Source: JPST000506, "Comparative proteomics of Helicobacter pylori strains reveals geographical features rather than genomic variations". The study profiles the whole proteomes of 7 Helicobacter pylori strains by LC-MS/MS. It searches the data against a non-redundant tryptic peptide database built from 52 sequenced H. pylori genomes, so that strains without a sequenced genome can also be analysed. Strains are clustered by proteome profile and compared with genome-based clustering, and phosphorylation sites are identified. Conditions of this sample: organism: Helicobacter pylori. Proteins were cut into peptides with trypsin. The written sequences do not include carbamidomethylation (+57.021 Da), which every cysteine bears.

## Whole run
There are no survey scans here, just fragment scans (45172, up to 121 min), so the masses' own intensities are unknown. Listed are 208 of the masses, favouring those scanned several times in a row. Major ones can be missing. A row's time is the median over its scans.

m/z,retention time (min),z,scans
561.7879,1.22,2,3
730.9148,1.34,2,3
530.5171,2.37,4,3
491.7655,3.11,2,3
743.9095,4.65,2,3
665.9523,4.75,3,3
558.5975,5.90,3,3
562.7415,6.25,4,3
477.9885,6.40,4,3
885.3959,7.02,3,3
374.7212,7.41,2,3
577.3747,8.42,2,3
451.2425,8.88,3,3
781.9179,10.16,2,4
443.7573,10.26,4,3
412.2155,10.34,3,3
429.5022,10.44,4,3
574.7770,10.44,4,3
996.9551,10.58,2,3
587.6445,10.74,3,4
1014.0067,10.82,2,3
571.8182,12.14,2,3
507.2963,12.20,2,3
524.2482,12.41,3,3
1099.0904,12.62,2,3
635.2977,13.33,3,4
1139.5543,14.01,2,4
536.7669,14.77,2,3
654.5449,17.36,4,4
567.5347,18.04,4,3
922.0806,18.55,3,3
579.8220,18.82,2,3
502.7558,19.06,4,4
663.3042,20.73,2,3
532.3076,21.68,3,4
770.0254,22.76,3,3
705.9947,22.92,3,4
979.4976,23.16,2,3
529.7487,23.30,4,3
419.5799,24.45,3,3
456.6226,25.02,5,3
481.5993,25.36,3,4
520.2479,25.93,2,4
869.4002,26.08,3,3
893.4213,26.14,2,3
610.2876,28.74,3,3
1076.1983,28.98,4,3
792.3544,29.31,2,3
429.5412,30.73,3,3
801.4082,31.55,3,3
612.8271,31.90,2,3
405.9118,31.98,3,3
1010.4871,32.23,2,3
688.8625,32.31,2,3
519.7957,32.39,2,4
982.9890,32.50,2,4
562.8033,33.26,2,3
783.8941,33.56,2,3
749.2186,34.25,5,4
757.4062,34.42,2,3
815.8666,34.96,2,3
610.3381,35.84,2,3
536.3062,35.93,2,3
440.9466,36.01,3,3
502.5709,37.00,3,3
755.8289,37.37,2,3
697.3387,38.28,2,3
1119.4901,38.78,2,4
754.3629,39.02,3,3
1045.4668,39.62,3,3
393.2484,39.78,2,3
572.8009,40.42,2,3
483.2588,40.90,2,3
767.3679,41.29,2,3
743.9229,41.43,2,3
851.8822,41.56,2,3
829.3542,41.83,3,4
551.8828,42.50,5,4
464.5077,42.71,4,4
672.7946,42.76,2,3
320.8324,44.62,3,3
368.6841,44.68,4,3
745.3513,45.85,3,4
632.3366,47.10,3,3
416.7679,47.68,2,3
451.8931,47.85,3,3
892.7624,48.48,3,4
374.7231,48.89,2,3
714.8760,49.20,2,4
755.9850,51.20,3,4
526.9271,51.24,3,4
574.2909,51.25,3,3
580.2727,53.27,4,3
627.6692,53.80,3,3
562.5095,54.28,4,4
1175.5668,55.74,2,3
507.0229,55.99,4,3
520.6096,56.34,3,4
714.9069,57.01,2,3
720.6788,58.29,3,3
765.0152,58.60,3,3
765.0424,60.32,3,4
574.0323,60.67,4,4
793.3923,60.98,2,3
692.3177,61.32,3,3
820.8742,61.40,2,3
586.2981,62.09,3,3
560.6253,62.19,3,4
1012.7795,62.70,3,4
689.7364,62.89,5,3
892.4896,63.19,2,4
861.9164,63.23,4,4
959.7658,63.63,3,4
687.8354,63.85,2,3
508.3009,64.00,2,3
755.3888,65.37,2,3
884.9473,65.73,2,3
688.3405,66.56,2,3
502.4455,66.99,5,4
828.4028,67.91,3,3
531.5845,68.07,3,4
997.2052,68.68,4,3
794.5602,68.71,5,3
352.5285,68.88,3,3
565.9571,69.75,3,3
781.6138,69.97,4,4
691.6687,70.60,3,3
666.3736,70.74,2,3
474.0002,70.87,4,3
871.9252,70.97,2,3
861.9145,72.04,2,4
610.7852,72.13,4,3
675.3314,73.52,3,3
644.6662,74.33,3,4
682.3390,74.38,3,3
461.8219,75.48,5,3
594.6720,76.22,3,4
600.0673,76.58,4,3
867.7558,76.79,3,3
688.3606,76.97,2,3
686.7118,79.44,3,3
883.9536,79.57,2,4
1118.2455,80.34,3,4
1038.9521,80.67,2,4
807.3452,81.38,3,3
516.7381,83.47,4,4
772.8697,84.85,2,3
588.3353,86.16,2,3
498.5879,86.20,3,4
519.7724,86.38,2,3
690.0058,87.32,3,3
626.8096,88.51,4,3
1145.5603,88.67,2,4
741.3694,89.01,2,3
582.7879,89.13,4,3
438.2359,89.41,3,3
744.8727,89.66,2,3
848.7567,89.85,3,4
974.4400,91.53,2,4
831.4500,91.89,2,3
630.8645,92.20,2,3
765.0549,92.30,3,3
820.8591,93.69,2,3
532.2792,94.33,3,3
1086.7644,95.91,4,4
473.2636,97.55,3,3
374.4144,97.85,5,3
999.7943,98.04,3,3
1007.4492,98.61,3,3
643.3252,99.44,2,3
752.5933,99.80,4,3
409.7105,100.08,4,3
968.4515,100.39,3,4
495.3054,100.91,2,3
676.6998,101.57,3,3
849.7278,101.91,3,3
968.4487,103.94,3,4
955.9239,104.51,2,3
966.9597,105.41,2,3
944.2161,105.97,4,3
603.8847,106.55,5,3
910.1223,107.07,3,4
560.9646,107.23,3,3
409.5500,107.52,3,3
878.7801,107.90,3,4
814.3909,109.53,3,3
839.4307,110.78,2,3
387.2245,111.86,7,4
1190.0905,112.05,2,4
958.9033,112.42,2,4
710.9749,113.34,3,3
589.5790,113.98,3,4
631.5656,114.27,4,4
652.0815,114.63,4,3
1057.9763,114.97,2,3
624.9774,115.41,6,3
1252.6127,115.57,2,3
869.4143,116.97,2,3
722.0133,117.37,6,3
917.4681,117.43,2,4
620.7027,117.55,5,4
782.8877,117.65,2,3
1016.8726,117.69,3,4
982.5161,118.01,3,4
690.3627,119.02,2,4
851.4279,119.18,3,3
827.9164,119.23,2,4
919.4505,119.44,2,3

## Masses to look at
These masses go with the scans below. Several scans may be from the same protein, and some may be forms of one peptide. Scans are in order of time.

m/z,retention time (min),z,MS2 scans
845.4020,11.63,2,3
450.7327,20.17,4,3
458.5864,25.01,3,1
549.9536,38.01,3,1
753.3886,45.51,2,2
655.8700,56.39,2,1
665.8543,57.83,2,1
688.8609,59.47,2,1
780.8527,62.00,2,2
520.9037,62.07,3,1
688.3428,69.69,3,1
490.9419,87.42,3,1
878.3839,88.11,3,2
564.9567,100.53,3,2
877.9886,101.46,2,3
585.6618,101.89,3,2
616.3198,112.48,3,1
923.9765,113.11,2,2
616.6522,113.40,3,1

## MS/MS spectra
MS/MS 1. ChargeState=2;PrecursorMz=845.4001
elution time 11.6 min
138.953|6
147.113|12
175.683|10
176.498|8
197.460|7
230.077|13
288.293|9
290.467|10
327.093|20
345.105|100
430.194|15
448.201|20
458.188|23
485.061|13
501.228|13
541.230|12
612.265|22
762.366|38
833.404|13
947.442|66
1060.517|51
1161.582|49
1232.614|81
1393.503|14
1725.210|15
Proposed sequence: N[Deamidated]GGDIATINATNVDADK
Assignment confidence: confident
From: Cag pathogenicity island protein 7 (cag7, A0A2Z5VEQ1)
Fragment ions: y1 +K (147.11); y4 +DAD (448.20); y7 +TNV (762.37); y8 +A (833.40); y9 +N (947.44); y10 +I (1060.52); y11 +T (1161.58); y12 +A (1232.61); b3 +N[Deamidated]GG (230.08); b4 +D (345.11); b5 +I (458.19); y4-H2O (430.19); b4-H2O (327.09); b7-H2O (612.27)

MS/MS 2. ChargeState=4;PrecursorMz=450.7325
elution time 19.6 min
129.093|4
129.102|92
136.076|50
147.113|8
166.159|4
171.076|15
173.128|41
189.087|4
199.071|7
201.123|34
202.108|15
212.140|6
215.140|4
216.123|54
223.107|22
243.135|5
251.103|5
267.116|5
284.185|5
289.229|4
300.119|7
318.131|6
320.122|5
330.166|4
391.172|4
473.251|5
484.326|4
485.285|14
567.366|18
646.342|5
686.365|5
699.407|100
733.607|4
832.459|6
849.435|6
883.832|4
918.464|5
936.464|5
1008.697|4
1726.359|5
Proposed sequence: not identified

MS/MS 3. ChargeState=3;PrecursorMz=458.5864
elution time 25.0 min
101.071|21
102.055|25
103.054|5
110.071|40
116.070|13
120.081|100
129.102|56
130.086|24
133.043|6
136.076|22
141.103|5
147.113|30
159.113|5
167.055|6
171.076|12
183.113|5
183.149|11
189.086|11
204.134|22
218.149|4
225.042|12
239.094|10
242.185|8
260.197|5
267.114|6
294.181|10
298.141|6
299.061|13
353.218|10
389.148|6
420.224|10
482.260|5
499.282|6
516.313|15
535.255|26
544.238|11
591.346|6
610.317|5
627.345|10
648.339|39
Proposed sequence: KLEQQVLDCLK
Assignment confidence: confident
From: Cag pathogenicity island protein 7 (cag7, A0A2Z5VEQ1)
Fragment ions: y1 +K (147.11); y2 +L (260.20); y3 +C (420.22); y4 +D (535.26); y5 +L (648.34); b2 +KL (242.19); b4 +EQ (499.28); b5 +Q (627.35); y1-H2O (129.10); y1-NH3 (130.09); b3-H2O (353.22); b4-NH3 (482.26); b5-NH3 (610.32); internal LDC (389.15); imm. Q (101.07); imm. E (102.06); imm. C(cam) (133.04)

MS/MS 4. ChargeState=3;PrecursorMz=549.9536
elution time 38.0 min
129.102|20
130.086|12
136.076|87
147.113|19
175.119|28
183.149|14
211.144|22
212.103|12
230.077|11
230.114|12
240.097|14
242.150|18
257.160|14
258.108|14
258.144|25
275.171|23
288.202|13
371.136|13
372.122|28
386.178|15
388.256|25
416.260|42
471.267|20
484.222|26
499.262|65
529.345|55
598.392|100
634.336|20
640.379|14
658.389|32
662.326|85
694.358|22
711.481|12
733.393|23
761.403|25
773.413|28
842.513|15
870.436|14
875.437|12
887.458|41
Proposed sequence: DRNLYVNDEIQIR
Assignment confidence: confident
From: Cag pathogenicity island protein 7 (cag7, A0A2Z5VEQ1)
Fragment ions: y1 +R (175.12); y2 +I (288.20); y3 +Q (416.26); y4 +I (529.35); y5 +E (658.39); y6 +D (773.41); y7 +N (887.46); b3 +DRN (386.18); b4 +L (499.26); b5 +Y (662.33); b7 +VN (875.44); y5-H2O (640.38); y7-NH3 (870.44); a4 (471.27); internal ND (230.08); internal IQ (242.15); imm. Y (136.08)
Looks chimeric with: QEMLPIIQK/2 at m/z 550.31, with y1 (147.11); b2 (258.11); y2 (275.17); y3 (388.26); y5 (598.39); y6 (711.48); y7 (842.51)

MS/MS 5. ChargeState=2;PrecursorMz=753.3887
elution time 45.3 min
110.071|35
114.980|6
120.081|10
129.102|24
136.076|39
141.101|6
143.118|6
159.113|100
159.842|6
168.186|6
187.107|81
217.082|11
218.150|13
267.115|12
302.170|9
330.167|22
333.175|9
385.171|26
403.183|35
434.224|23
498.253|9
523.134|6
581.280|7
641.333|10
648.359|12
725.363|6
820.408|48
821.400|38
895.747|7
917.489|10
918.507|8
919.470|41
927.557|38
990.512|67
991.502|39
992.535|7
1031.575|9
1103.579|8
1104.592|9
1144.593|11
Proposed sequence: SVTDIAVGDTLTDAK
Assignment confidence: confident
From: Elongation factor 4 (lepA, O25122)
Fragment ions: y2 +AK (218.15); y3 +D (333.18); y4 +T (434.22); y6 +TL (648.36); y8 +GD (820.41); y9 +V (919.47); y10 +A (990.51); y11 +I (1103.58); b2 +SV (187.11); b4 +TD (403.18); y1-H2O (129.10); b4-H2O (385.17); b5-H2O (498.25); a2 (159.11); internal TD (217.08); internal TDI (330.17); y11 isotope (1104.59)

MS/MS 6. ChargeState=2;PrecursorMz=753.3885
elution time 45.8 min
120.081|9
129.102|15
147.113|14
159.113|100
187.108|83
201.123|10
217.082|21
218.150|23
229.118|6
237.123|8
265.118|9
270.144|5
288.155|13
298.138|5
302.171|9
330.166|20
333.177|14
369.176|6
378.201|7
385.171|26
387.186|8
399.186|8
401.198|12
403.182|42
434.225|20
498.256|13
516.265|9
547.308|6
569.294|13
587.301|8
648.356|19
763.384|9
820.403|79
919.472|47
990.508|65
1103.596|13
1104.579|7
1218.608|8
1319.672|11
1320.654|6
The same precursor as scan 5. Recurring here: scan 5's y2, y3, y4, y6, y8, y9, y10 and y11.
Proposed sequence: SVTDIAVGDTLTDAK
Assignment confidence: confident
From: Elongation factor 4 (lepA, O25122)
Fragment ions: y1 +K (147.11); y2 +A (218.15); y3 +D (333.18); y4 +T (434.23); y5 +L (547.31); y6 +T (648.36); y7 +D (763.38); y8 +G (820.40); y9 +V (919.47); y10 +A (990.51); y11 +I (1103.60); y13 +TD (1319.67); b2 +SV (187.11); b3 +T (288.16); b4 +D (403.18); b5 +I (516.27); b6 +A (587.30); y1-H2O (129.10); y2-NH3 (201.12); b3-H2O (270.14); b4-H2O (385.17); b5-H2O (498.26); b6-H2O (569.29); a2 (159.11); internal TD (217.08); internal DI (229.12); internal TDI (330.17); internal GDTL (387.19)

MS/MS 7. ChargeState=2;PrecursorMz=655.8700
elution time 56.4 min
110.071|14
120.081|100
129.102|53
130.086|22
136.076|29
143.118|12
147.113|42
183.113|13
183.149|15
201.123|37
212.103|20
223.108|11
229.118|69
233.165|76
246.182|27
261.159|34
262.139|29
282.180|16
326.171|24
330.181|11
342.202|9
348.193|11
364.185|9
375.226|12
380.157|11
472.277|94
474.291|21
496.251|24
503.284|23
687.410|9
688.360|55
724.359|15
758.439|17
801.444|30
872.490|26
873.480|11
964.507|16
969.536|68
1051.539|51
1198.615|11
Proposed sequence: IDLPNANVVEVK
Assignment confidence: confident
From: a variant or close relative of Elongation factor 4 (lepA, O25122)
Fragment ions: y1 +K (147.11); y2 +V (246.18); y3 +E (375.23); y4 +V (474.29); y6 +NV (687.41); y7 +A (758.44); y8 +N (872.49); y9 +P (969.54); b2 +ID (229.12); b3 +L (342.20); y1-H2O (129.10); y1-NH3 (130.09); a2 (201.12); internal DLP (326.17); internal PNANV (496.25)
Looks chimeric with: IFSYLGQGGIEK/2 at m/z 656.35, with b2 (261.16); b3 (348.19); y5 (503.28); y7 (688.36); y8 (801.44); y9 (964.51); y10 (1051.54); y11 (1198.62)

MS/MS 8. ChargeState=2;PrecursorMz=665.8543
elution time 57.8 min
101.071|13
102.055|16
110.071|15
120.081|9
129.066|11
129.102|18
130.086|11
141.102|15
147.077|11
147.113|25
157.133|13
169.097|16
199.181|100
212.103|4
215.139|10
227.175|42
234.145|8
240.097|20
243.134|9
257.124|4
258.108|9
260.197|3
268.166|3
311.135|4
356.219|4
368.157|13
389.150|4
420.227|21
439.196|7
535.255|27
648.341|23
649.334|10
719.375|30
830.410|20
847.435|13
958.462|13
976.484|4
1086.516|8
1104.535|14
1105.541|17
Proposed sequence: LLEQQALDCLK
Assignment confidence: tentative
Competing matches: ILEQQALDCLK (tentative)
From: Cag pathogenicity island protein 7 (cag7, A0A2Z5VEQ1)
Fragment ions, taking the likeliest candidate: y1 +K (147.11); y2 +L (260.20); y3 +C (420.23); y4 +D (535.26); y5 +L (648.34); y6 +A (719.38); y7 +Q (847.44); y9 +EQ (1104.54); b2 +LL (227.18); b3 +E (356.22); y1-H2O (129.10); y1-NH3 (130.09); y7-NH3 (830.41); y8-NH3 (958.46); y9-H2O (1086.52); a2 (199.18); internal LE-CO (215.14); internal EQ-H2O (240.10); internal LE (243.13); internal QQ (257.12); internal EQ (258.11); internal LDC (389.15); imm. Q (101.07); imm. E (102.06); y9 isotope (1105.54)

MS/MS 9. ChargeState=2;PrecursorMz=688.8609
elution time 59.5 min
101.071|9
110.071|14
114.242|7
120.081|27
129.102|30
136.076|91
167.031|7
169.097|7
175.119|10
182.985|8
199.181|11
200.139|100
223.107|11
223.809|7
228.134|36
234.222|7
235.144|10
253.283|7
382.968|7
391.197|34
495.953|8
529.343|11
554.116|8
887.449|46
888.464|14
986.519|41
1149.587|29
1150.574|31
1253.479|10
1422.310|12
Relative to scan 4, this peptide measures about 271.13 Da lighter. The peaks in common include that scan's y1, y4 and y7. Moved by the same mass: scan 4's b4 to 228.13 (b2 here), b5 to 391.20 (b3 here).
Proposed sequence: NLYVNDEIQIR
Assignment confidence: confident
From: Cag pathogenicity island protein 7 (cag7, A0A2Z5VEQ1)
Fragment ions: y1 +R (175.12); y4 +IQI (529.34); y7 +NDE (887.45); y8 +V (986.52); y9 +Y (1149.59); b2 +NL (228.13); b3 +Y (391.20); a2 (200.14); imm. Q (101.07); imm. Y (136.08)

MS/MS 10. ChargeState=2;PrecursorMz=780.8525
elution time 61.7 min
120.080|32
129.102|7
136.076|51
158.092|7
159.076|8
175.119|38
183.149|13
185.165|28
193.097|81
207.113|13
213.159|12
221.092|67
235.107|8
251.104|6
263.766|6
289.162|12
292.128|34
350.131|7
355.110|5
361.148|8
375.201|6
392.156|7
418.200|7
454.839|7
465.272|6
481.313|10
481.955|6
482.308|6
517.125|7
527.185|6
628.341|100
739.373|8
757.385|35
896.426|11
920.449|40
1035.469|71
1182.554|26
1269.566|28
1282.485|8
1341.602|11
Proposed sequence: GYASFDYEPIENR
Assignment confidence: confident
From: Elongation factor 4 (lepA, O25122)
Fragment ions: y1 +R (175.12); y2 +N (289.16); y3 +E (418.20); y5 +PI (628.34); y6 +E (757.39); y7 +Y (920.45); y8 +D (1035.47); y9 +F (1182.55); y10 +S (1269.57); b2 +GY (221.09); b3 +A (292.13); y1-NH3 (158.09); y6-H2O (739.37); b4-H2O (361.15); a2 (193.10); internal AS (159.08); internal YA-CO (207.11); internal YA (235.11); imm. F (120.08); imm. Y (136.08)

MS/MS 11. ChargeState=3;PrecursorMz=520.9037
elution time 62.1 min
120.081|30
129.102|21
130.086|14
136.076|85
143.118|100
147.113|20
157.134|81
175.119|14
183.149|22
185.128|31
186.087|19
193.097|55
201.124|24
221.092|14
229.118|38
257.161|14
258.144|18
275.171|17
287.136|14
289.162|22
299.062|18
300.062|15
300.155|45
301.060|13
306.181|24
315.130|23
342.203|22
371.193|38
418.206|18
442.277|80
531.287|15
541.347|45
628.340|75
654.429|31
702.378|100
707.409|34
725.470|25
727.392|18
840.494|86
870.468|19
The same neutral mass as scan 10, at another charge and at about the same time. Shared peaks include scan 10's b2, y1, y2, y3 and y5.
Proposed sequence: GYASFDYEPIENR
Assignment confidence: confident
From: Elongation factor 4 (lepA, O25122)
Fragment ions: y1 +R (175.12); y2 +N (289.16); y3 +E (418.21); y4 +I (531.29); y5 +P (628.34); b2 +GY (221.09); a2 (193.10); imm. F (120.08); imm. Y (136.08)

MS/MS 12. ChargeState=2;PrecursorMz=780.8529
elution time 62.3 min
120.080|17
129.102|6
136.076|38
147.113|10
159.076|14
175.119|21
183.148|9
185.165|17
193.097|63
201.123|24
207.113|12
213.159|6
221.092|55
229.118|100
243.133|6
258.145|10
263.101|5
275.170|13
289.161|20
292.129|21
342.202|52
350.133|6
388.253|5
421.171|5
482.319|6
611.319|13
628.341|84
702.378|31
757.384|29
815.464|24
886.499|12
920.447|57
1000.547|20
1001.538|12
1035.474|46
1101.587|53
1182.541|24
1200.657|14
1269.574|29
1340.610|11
The same precursor as scan 10. Shared peaks include that scan's y1, y2, y5, y6, y7, y8, y9 and y10.
Proposed sequence: GYASFDYEPIENR
Assignment confidence: confident
From: Elongation factor 4 (lepA, O25122)
Fragment ions: y1 +R (175.12); y2 +N (289.16); y5 +PIE (628.34); y6 +E (757.38); y7 +Y (920.45); y8 +D (1035.47); y9 +F (1182.54); y10 +S (1269.57); y11 +A (1340.61); b2 +GY (221.09); b3 +A (292.13); y5-NH3 (611.32); a2 (193.10); internal AS (159.08); internal IE (243.13); internal FD (263.10); internal SFD (350.13); internal ASFD (421.17); imm. F (120.08); imm. Y (136.08)

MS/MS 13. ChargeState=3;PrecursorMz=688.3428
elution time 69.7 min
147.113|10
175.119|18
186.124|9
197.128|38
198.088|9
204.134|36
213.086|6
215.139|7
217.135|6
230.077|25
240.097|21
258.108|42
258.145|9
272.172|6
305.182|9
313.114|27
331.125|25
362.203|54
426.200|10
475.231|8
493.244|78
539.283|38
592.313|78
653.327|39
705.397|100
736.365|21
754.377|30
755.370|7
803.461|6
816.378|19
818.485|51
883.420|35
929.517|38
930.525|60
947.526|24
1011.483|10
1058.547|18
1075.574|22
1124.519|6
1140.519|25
Proposed sequence: IMDGNINTEQEILVMGTGK
Assignment confidence: confident
From: a variant or close relative of Elongation factor 4 (lepA, O25122)
Fragment ions: y1 +K (147.11); y2 +G (204.13); y3 +T (305.18); y4 +G (362.20); y5 +M (493.24); y6 +V (592.31); y7 +L (705.40); y8 +I (818.49); y9 +E (947.53); y10 +Q (1075.57); y2-H2O (186.12); y5-H2O (475.23); y9-H2O (929.52); y10-NH3 (1058.55); a2 (217.14); internal EQ-H2O (240.10); internal EQ (258.11)

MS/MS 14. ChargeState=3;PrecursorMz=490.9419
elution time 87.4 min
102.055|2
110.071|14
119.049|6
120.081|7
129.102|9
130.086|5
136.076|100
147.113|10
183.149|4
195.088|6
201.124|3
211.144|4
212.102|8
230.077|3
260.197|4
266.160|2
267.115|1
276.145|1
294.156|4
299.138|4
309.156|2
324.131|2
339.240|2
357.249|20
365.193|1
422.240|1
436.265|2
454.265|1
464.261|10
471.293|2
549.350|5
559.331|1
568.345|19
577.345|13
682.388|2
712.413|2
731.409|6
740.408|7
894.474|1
Proposed sequence: HGVLGLYYPNPLK
Assignment confidence: confident
From: Elongation factor 4 (lepA, O25122)
Fragment ions: y1 +K (147.11); y2 +L (260.20); y3 +P (357.25); y4 +N (471.29); y5 +P (568.35); y6 +Y (731.41); y7 +Y (894.47); b2 +HG (195.09); b3 +V (294.16); b5 +LG (464.26); b6 +L (577.35); b7 +Y (740.41); y1-H2O (129.10); y1-NH3 (130.09); y3-H2O (339.24); y4-NH3 (454.27); b3-H2O (276.15); b6-H2O (559.33); a3 (266.16); a5 (436.27); a6 (549.35); a7 (712.41); internal PL-CO (183.15); internal PL (211.14); internal PN (212.10); internal PNP (309.16); internal PNPL (422.24); imm. H (110.07); imm. Y (136.08)

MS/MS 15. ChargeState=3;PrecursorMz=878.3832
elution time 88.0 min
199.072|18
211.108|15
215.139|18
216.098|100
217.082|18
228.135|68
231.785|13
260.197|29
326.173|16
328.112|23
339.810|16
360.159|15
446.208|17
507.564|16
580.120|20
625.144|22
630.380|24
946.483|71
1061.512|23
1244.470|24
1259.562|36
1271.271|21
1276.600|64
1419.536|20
Proposed sequence: TNFDEYESEEITNDSNDQEIIK
Assignment confidence: fairly confident
From: a variant or close relative of Cag pathogenicity island protein 7 (cag7, A0A2Z5VEQ1)
Fragment ions: y2 +IK (260.20); y5 +QEI (630.38); y8 +SND (946.48); y9 +D (1061.51); y11 +TN (1276.60); b2 +TN (216.10); b10 (1244.47); b2-NH3 (199.07); internal IT (215.14); internal ES (217.08)

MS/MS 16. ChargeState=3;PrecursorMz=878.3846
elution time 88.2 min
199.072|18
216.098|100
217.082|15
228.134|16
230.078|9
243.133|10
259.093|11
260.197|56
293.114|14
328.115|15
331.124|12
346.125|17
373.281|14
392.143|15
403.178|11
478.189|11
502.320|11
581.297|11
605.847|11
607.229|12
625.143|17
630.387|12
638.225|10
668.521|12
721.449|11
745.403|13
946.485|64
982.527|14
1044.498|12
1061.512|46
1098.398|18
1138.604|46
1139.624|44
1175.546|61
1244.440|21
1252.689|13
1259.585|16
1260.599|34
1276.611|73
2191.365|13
Same precursor as scan 15 and at about the same time. Recurring here: scan 15's b2, y2, y5, y8, y9 and y11.
Proposed sequence: TNFDEYESEEITNDSNDQEIIK
Assignment confidence: confident
From: a variant or close relative of Cag pathogenicity island protein 7 (cag7, A0A2Z5VEQ1)
Fragment ions: y2 +IK (260.20); y3 +I (373.28); y4 +E (502.32); y5 +Q (630.39); y6 +D (745.40); y8 +SN (946.49); y9 +D (1061.51); y10 +N (1175.55); y11 +T (1276.61); b2 +TN (216.10); b4 +FD (478.19); b5 +E (607.23); b10 (1244.44); y9-NH3 (1044.50); y11-NH3 (1259.59); b2-NH3 (199.07); b9-NH3 (1098.40); internal ES (217.08); internal ND (230.08); internal EI (243.13); internal EE (259.09); internal EY (293.11); internal ESE-H2O (328.12); internal TND (331.12); internal ESE (346.13); internal FDE (392.14)

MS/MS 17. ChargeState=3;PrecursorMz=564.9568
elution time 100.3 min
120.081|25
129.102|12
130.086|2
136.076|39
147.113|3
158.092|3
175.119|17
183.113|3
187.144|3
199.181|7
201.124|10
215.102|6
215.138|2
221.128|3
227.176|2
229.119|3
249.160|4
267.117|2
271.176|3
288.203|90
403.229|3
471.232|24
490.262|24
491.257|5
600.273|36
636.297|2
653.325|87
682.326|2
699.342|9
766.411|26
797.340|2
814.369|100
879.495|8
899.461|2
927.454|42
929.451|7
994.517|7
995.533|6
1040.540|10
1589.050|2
Proposed sequence: RQADEVDLIYSDLR
Assignment confidence: confident
From: Cag pathogenicity island protein 7 (cag7, A0A2Z5VEQ1)
Fragment ions: y1 +R (175.12); y2 +L (288.20); y3 +D (403.23); y4 +S (490.26); y5 +Y (653.33); y6 +I (766.41); y7 +L (879.50); y8 +D (994.52); b4 (471.23); b5 +E (600.27); b6 +V (699.34); b7 +D (814.37); b8 +L (927.45); b9 +I (1040.54); y1-NH3 (158.09); y2-NH3 (271.18); y5-NH3 (636.30); b7-NH3 (797.34); a8 (899.46); internal LI-CO (199.18); internal EV-CO (201.12); internal VD (215.10); internal LI (227.18); internal EV (229.12); imm. Y (136.08)

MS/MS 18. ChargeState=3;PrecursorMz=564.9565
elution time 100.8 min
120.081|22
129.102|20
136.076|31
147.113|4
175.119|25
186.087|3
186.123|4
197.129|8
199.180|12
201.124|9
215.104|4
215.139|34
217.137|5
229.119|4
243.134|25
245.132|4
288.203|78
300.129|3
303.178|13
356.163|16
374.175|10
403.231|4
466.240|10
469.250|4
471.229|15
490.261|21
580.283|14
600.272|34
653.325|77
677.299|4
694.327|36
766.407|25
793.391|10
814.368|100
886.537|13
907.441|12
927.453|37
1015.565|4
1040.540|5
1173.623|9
The same precursor as scan 17. Recurring here: scan 17's b8, b9, y1, y2, y3, y4, y5 and y6.
Proposed sequence: RQADEVDLIYSDLR
Assignment confidence: confident
From: Cag pathogenicity island protein 7 (cag7, A0A2Z5VEQ1)
Fragment ions: y1 +R (175.12); y2 +L (288.20); y3 +D (403.23); y4 +S (490.26); y5 +Y (653.33); y6 +I (766.41); b4 (471.23); b5 +E (600.27); b7 +VD (814.37); b8 +L (927.45); b9 +I (1040.54); b12-H2O++ (694.33); internal EV-CO (201.12); internal VD (215.10); internal EV (229.12); imm. Y (136.08)

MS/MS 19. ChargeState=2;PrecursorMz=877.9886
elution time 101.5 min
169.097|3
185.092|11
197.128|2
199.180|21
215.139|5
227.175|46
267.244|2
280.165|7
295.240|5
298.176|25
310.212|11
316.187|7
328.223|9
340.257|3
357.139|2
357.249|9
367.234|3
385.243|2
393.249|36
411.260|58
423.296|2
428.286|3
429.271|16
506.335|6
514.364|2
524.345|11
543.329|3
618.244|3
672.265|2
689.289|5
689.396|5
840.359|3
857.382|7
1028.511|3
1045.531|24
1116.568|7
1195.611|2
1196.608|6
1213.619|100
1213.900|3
Proposed sequence: IITTIPAPSGDFNAPLK
Assignment confidence: confident
From: Elongation factor 4 (lepA, O25122)
Fragment ions: y3 +PLK (357.25); y4 +A (428.29); y6 +FN (689.40); y10 (1045.53); y11 +A (1116.57); y12 +P (1213.62); b2 +II (227.18); b3 +T (328.22); b4 +T (429.27); y10-NH3 (1028.51); y12-H2O (1195.61); b3-H2O (310.21); b4-H2O (411.26); b5-H2O (524.35); a2 (199.18); internal PA (169.10); internal PS (185.09); internal IT-H2O (197.13); internal IT (215.14); internal ITT-H2O (298.18); internal ITT (316.19); internal PSGD (357.14)

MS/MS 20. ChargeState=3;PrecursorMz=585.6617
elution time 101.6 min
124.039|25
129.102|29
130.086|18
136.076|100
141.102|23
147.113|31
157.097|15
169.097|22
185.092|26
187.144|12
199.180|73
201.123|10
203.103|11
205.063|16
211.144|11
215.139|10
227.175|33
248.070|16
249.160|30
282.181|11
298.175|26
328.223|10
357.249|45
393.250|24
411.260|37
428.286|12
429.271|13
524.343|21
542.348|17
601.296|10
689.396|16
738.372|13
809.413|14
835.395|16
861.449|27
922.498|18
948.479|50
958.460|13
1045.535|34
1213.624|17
Same neutral mass as scan 19, at another charge and at about the same time. The peaks in common include scan 19's b2, b3, b4, y3, y4, y6 and y10.
Proposed sequence: IITTIPAPSGDFNAPLK
Assignment confidence: confident
From: Elongation factor 4 (lepA, O25122)
Fragment ions: y1 +K (147.11); y3 +PL (357.25); y4 +A (428.29); y6 +FN (689.40); y8 +GD (861.45); y9 +S (948.48); y10 +P (1045.54); b2 +II (227.18); b3 +T (328.22); b4 +T (429.27); b5 +I (542.35); y1-H2O (129.10); y1-NH3 (130.09); b4-H2O (411.26); b5-H2O (524.34); a2 (199.18); internal PA-CO (141.10); internal PS-CO (157.10); internal PA (169.10); internal PS (185.09); internal IT-CO (187.14); internal TT (203.10); internal IP (211.14); internal IT (215.14); internal IPA (282.18)

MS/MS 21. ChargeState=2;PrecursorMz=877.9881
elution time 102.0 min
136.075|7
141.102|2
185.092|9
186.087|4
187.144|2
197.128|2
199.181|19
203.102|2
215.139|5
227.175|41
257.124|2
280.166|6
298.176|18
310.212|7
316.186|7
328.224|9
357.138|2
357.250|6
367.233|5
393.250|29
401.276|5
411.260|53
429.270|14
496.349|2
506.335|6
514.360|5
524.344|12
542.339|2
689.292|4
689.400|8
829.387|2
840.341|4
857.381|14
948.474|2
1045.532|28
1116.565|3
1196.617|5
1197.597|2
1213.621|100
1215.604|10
Same precursor as scan 19. The peaks in common include scan 19's b2, b3, b4, y3, y6, y10, y11 and y12.
Proposed sequence: IITTIPAPSGDFNAPLK
Assignment confidence: confident
From: Elongation factor 4 (lepA, O25122)
Fragment ions: y3 +PLK (357.25); y6 +FNA (689.40); y9 +SGD (948.47); y10 +P (1045.53); y11 +A (1116.57); y12 +P (1213.62); b2 +II (227.18); b3 +T (328.22); b4 +T (429.27); b3-H2O (310.21); b4-H2O (411.26); b5-H2O (524.34); a2 (199.18); a4 (401.28); internal PS (185.09); internal NA (186.09); internal IT-CO (187.14); internal IT-H2O (197.13); internal TT (203.10); internal IT (215.14); internal ITT-H2O (298.18); internal ITT (316.19); internal PSGD (357.14)

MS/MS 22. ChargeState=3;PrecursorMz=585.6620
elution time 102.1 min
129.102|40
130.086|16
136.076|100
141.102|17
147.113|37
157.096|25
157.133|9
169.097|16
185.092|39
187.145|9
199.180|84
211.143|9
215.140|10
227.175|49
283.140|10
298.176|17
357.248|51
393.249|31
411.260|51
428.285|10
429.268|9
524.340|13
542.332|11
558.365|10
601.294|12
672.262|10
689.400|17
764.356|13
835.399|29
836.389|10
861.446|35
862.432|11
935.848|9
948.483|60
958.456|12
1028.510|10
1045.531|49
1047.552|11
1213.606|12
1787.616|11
Same precursor as scan 20. Shared peaks include that scan's b4, y1, y3, y4, y6, y8, y9 and y10.
Proposed sequence: IITTIPAPSGDFNAPLK
Assignment confidence: confident
From: Elongation factor 4 (lepA, O25122)
Fragment ions: y1 +K (147.11); y3 +PL (357.25); y4 +A (428.29); y5 +N (542.33); y6 +F (689.40); y8 +GD (861.45); y9 +S (948.48); y10 +P (1045.53); y12 +PA (1213.61); b2 +II (227.18); b4 +TT (429.27); y1-H2O (129.10); y1-NH3 (130.09); y10-NH3 (1028.51); b4-H2O (411.26); b5-H2O (524.34); a2 (199.18); internal PA-CO (141.10); internal PS-CO (157.10); internal PA (169.10); internal PS (185.09); internal IT-CO (187.15); internal IP (211.14); internal IT (215.14); internal NAP (283.14)

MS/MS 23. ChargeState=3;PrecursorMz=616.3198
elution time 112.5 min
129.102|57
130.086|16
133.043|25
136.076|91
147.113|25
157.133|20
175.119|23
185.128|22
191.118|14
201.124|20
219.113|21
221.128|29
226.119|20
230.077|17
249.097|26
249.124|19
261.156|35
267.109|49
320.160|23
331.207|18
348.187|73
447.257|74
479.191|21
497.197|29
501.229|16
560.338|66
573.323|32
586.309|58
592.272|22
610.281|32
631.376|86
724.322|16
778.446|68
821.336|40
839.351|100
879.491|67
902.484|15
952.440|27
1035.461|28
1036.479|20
Proposed sequence: IASDNPIYASIEPDITK
Assignment confidence: fairly confident
From: Cag pathogenicity island protein 7 (cag7, A0A2Z5VEQ1)
Fragment ions: y1 +K (147.11); y5 (573.32); y8 +SIE (902.48); b2 +IA (185.13); b5 +SDN (501.23); y1-H2O (129.10); y1-NH3 (130.09); a2 (157.13); imm. Y (136.08)

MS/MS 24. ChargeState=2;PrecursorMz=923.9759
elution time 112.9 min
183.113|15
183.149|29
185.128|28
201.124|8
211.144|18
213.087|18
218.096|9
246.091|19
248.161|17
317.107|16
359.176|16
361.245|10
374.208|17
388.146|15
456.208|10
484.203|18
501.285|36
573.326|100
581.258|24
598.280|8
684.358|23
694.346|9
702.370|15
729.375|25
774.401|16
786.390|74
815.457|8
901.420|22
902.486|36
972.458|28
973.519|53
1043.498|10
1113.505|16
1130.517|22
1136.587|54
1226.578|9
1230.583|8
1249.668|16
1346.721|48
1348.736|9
The same neutral mass as scan 23, in a different charge state and at about the same time. Shared peaks include that scan's b2, y5 and y8.
Proposed sequence: IASDNPIYASIEPDITK
Assignment confidence: confident
From: Cag pathogenicity island protein 7 (cag7, A0A2Z5VEQ1)
Fragment ions: y2 +TK (248.16); y3 +I (361.25); y5 +PD (573.33); y6 +E (702.37); y7 +I (815.46); y8 +S (902.49); y9 +A (973.52); y10 +Y (1136.59); y11 +I (1249.67); y12 +P (1346.72); b2 +IA (185.13); b6 (598.28); y6-H2O (684.36); b5-NH3 (484.20); b6-NH3 (581.26); b7-NH3 (694.35); internal SI-H2O (183.11); internal PI-CO (183.15); internal SI (201.12); internal PI (211.14); internal PD (213.09); internal SDN (317.11); internal PIY (374.21); internal ASDN (388.15)

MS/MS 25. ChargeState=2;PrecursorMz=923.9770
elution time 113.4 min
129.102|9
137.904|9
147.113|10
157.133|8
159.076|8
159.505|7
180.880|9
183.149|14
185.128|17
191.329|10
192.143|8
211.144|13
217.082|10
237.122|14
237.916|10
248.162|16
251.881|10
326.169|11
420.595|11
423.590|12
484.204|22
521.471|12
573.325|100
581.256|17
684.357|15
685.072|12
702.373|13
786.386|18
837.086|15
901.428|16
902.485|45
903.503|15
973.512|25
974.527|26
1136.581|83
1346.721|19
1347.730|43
Same neutral mass as scan 23, in a different charge state. The peaks in common include scan 23's b2, y1, y5 and y8.
Proposed sequence: IASDNPIYASIEPDITK
Assignment confidence: confident
From: Cag pathogenicity island protein 7 (cag7, A0A2Z5VEQ1)
Fragment ions: y1 +K (147.11); y2 +T (248.16); y5 +PDI (573.33); y6 +E (702.37); y8 +SI (902.49); y9 +A (973.51); y10 +Y (1136.58); y12 +PI (1346.72); b2 +IA (185.13); y1-H2O (129.10); y6-H2O (684.36); b5-NH3 (484.20); b6-NH3 (581.26); a2 (157.13); internal AS (159.08); internal PI-CO (183.15); internal PI (211.14); internal PDI (326.17)

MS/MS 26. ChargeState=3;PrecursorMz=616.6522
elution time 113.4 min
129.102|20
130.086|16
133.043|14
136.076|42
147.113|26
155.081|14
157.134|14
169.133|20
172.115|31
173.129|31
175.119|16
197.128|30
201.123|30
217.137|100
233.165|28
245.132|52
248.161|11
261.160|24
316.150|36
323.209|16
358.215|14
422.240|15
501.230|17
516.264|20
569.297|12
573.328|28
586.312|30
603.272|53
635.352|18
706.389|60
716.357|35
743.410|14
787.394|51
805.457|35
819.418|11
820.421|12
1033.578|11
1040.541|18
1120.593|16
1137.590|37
Proposed sequence: IASDNPIYASIEPDITK picked at isotope +1
Assignment confidence: leaning
From: Cag pathogenicity island protein 7 (cag7, A0A2Z5VEQ1), if the peptide is right
Fragment ions: y1 +K (147.11); y2 +T (248.16); y5 +PDI (573.33); b5 (501.23); y1-H2O (129.10); y1-NH3 (130.09); a2 (157.13); imm. Y (136.08)

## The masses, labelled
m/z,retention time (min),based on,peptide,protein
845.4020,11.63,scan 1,N[Deamidated]GGDIATINATNVDADK,cag7
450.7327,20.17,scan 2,not assigned,-
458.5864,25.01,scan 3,KLEQQVLDCLK,cag7
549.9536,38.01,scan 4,DRNLYVNDEIQIR,cag7
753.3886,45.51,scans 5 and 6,SVTDIAVGDTLTDAK,lepA
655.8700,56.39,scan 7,IDLPNANVVEVK,a variant or close relative of lepA
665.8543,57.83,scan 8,LLEQQALDCLK (I or L uncertain),cag7
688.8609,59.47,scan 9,NLYVNDEIQIR,cag7
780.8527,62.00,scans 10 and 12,GYASFDYEPIENR,lepA
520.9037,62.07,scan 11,GYASFDYEPIENR,lepA
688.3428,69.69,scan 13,IMDGNINTEQEILVMGTGK,a variant or close relative of lepA
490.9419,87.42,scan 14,HGVLGLYYPNPLK,lepA
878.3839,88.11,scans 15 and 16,TNFDEYESEEITNDSNDQEIIK,a variant or close relative of cag7
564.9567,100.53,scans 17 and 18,RQADEVDLIYSDLR,cag7
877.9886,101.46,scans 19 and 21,IITTIPAPSGDFNAPLK,lepA
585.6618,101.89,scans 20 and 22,IITTIPAPSGDFNAPLK,lepA
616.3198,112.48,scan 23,IASDNPIYASIEPDITK,cag7
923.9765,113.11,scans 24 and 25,IASDNPIYASIEPDITK,cag7
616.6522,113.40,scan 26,IASDNPIYASIEPDITK picked at isotope +1 (uncertain),"cag7, if the peptide is right"

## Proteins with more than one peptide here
- Scans 1, 3, 4, 8, 9, 15, 16, 17, 18, 23, 24 and 25: 8 peptides of Cag pathogenicity island protein 7 (cag7, A0A2Z5VEQ1) or of its close relatives. Scan 26 may belong here too.
- Scans 5, 6, 7, 10, 11, 12, 13, 14, 19, 20, 21 and 22: 6 peptides of Elongation factor 4 (lepA, O25122) or of its close relatives.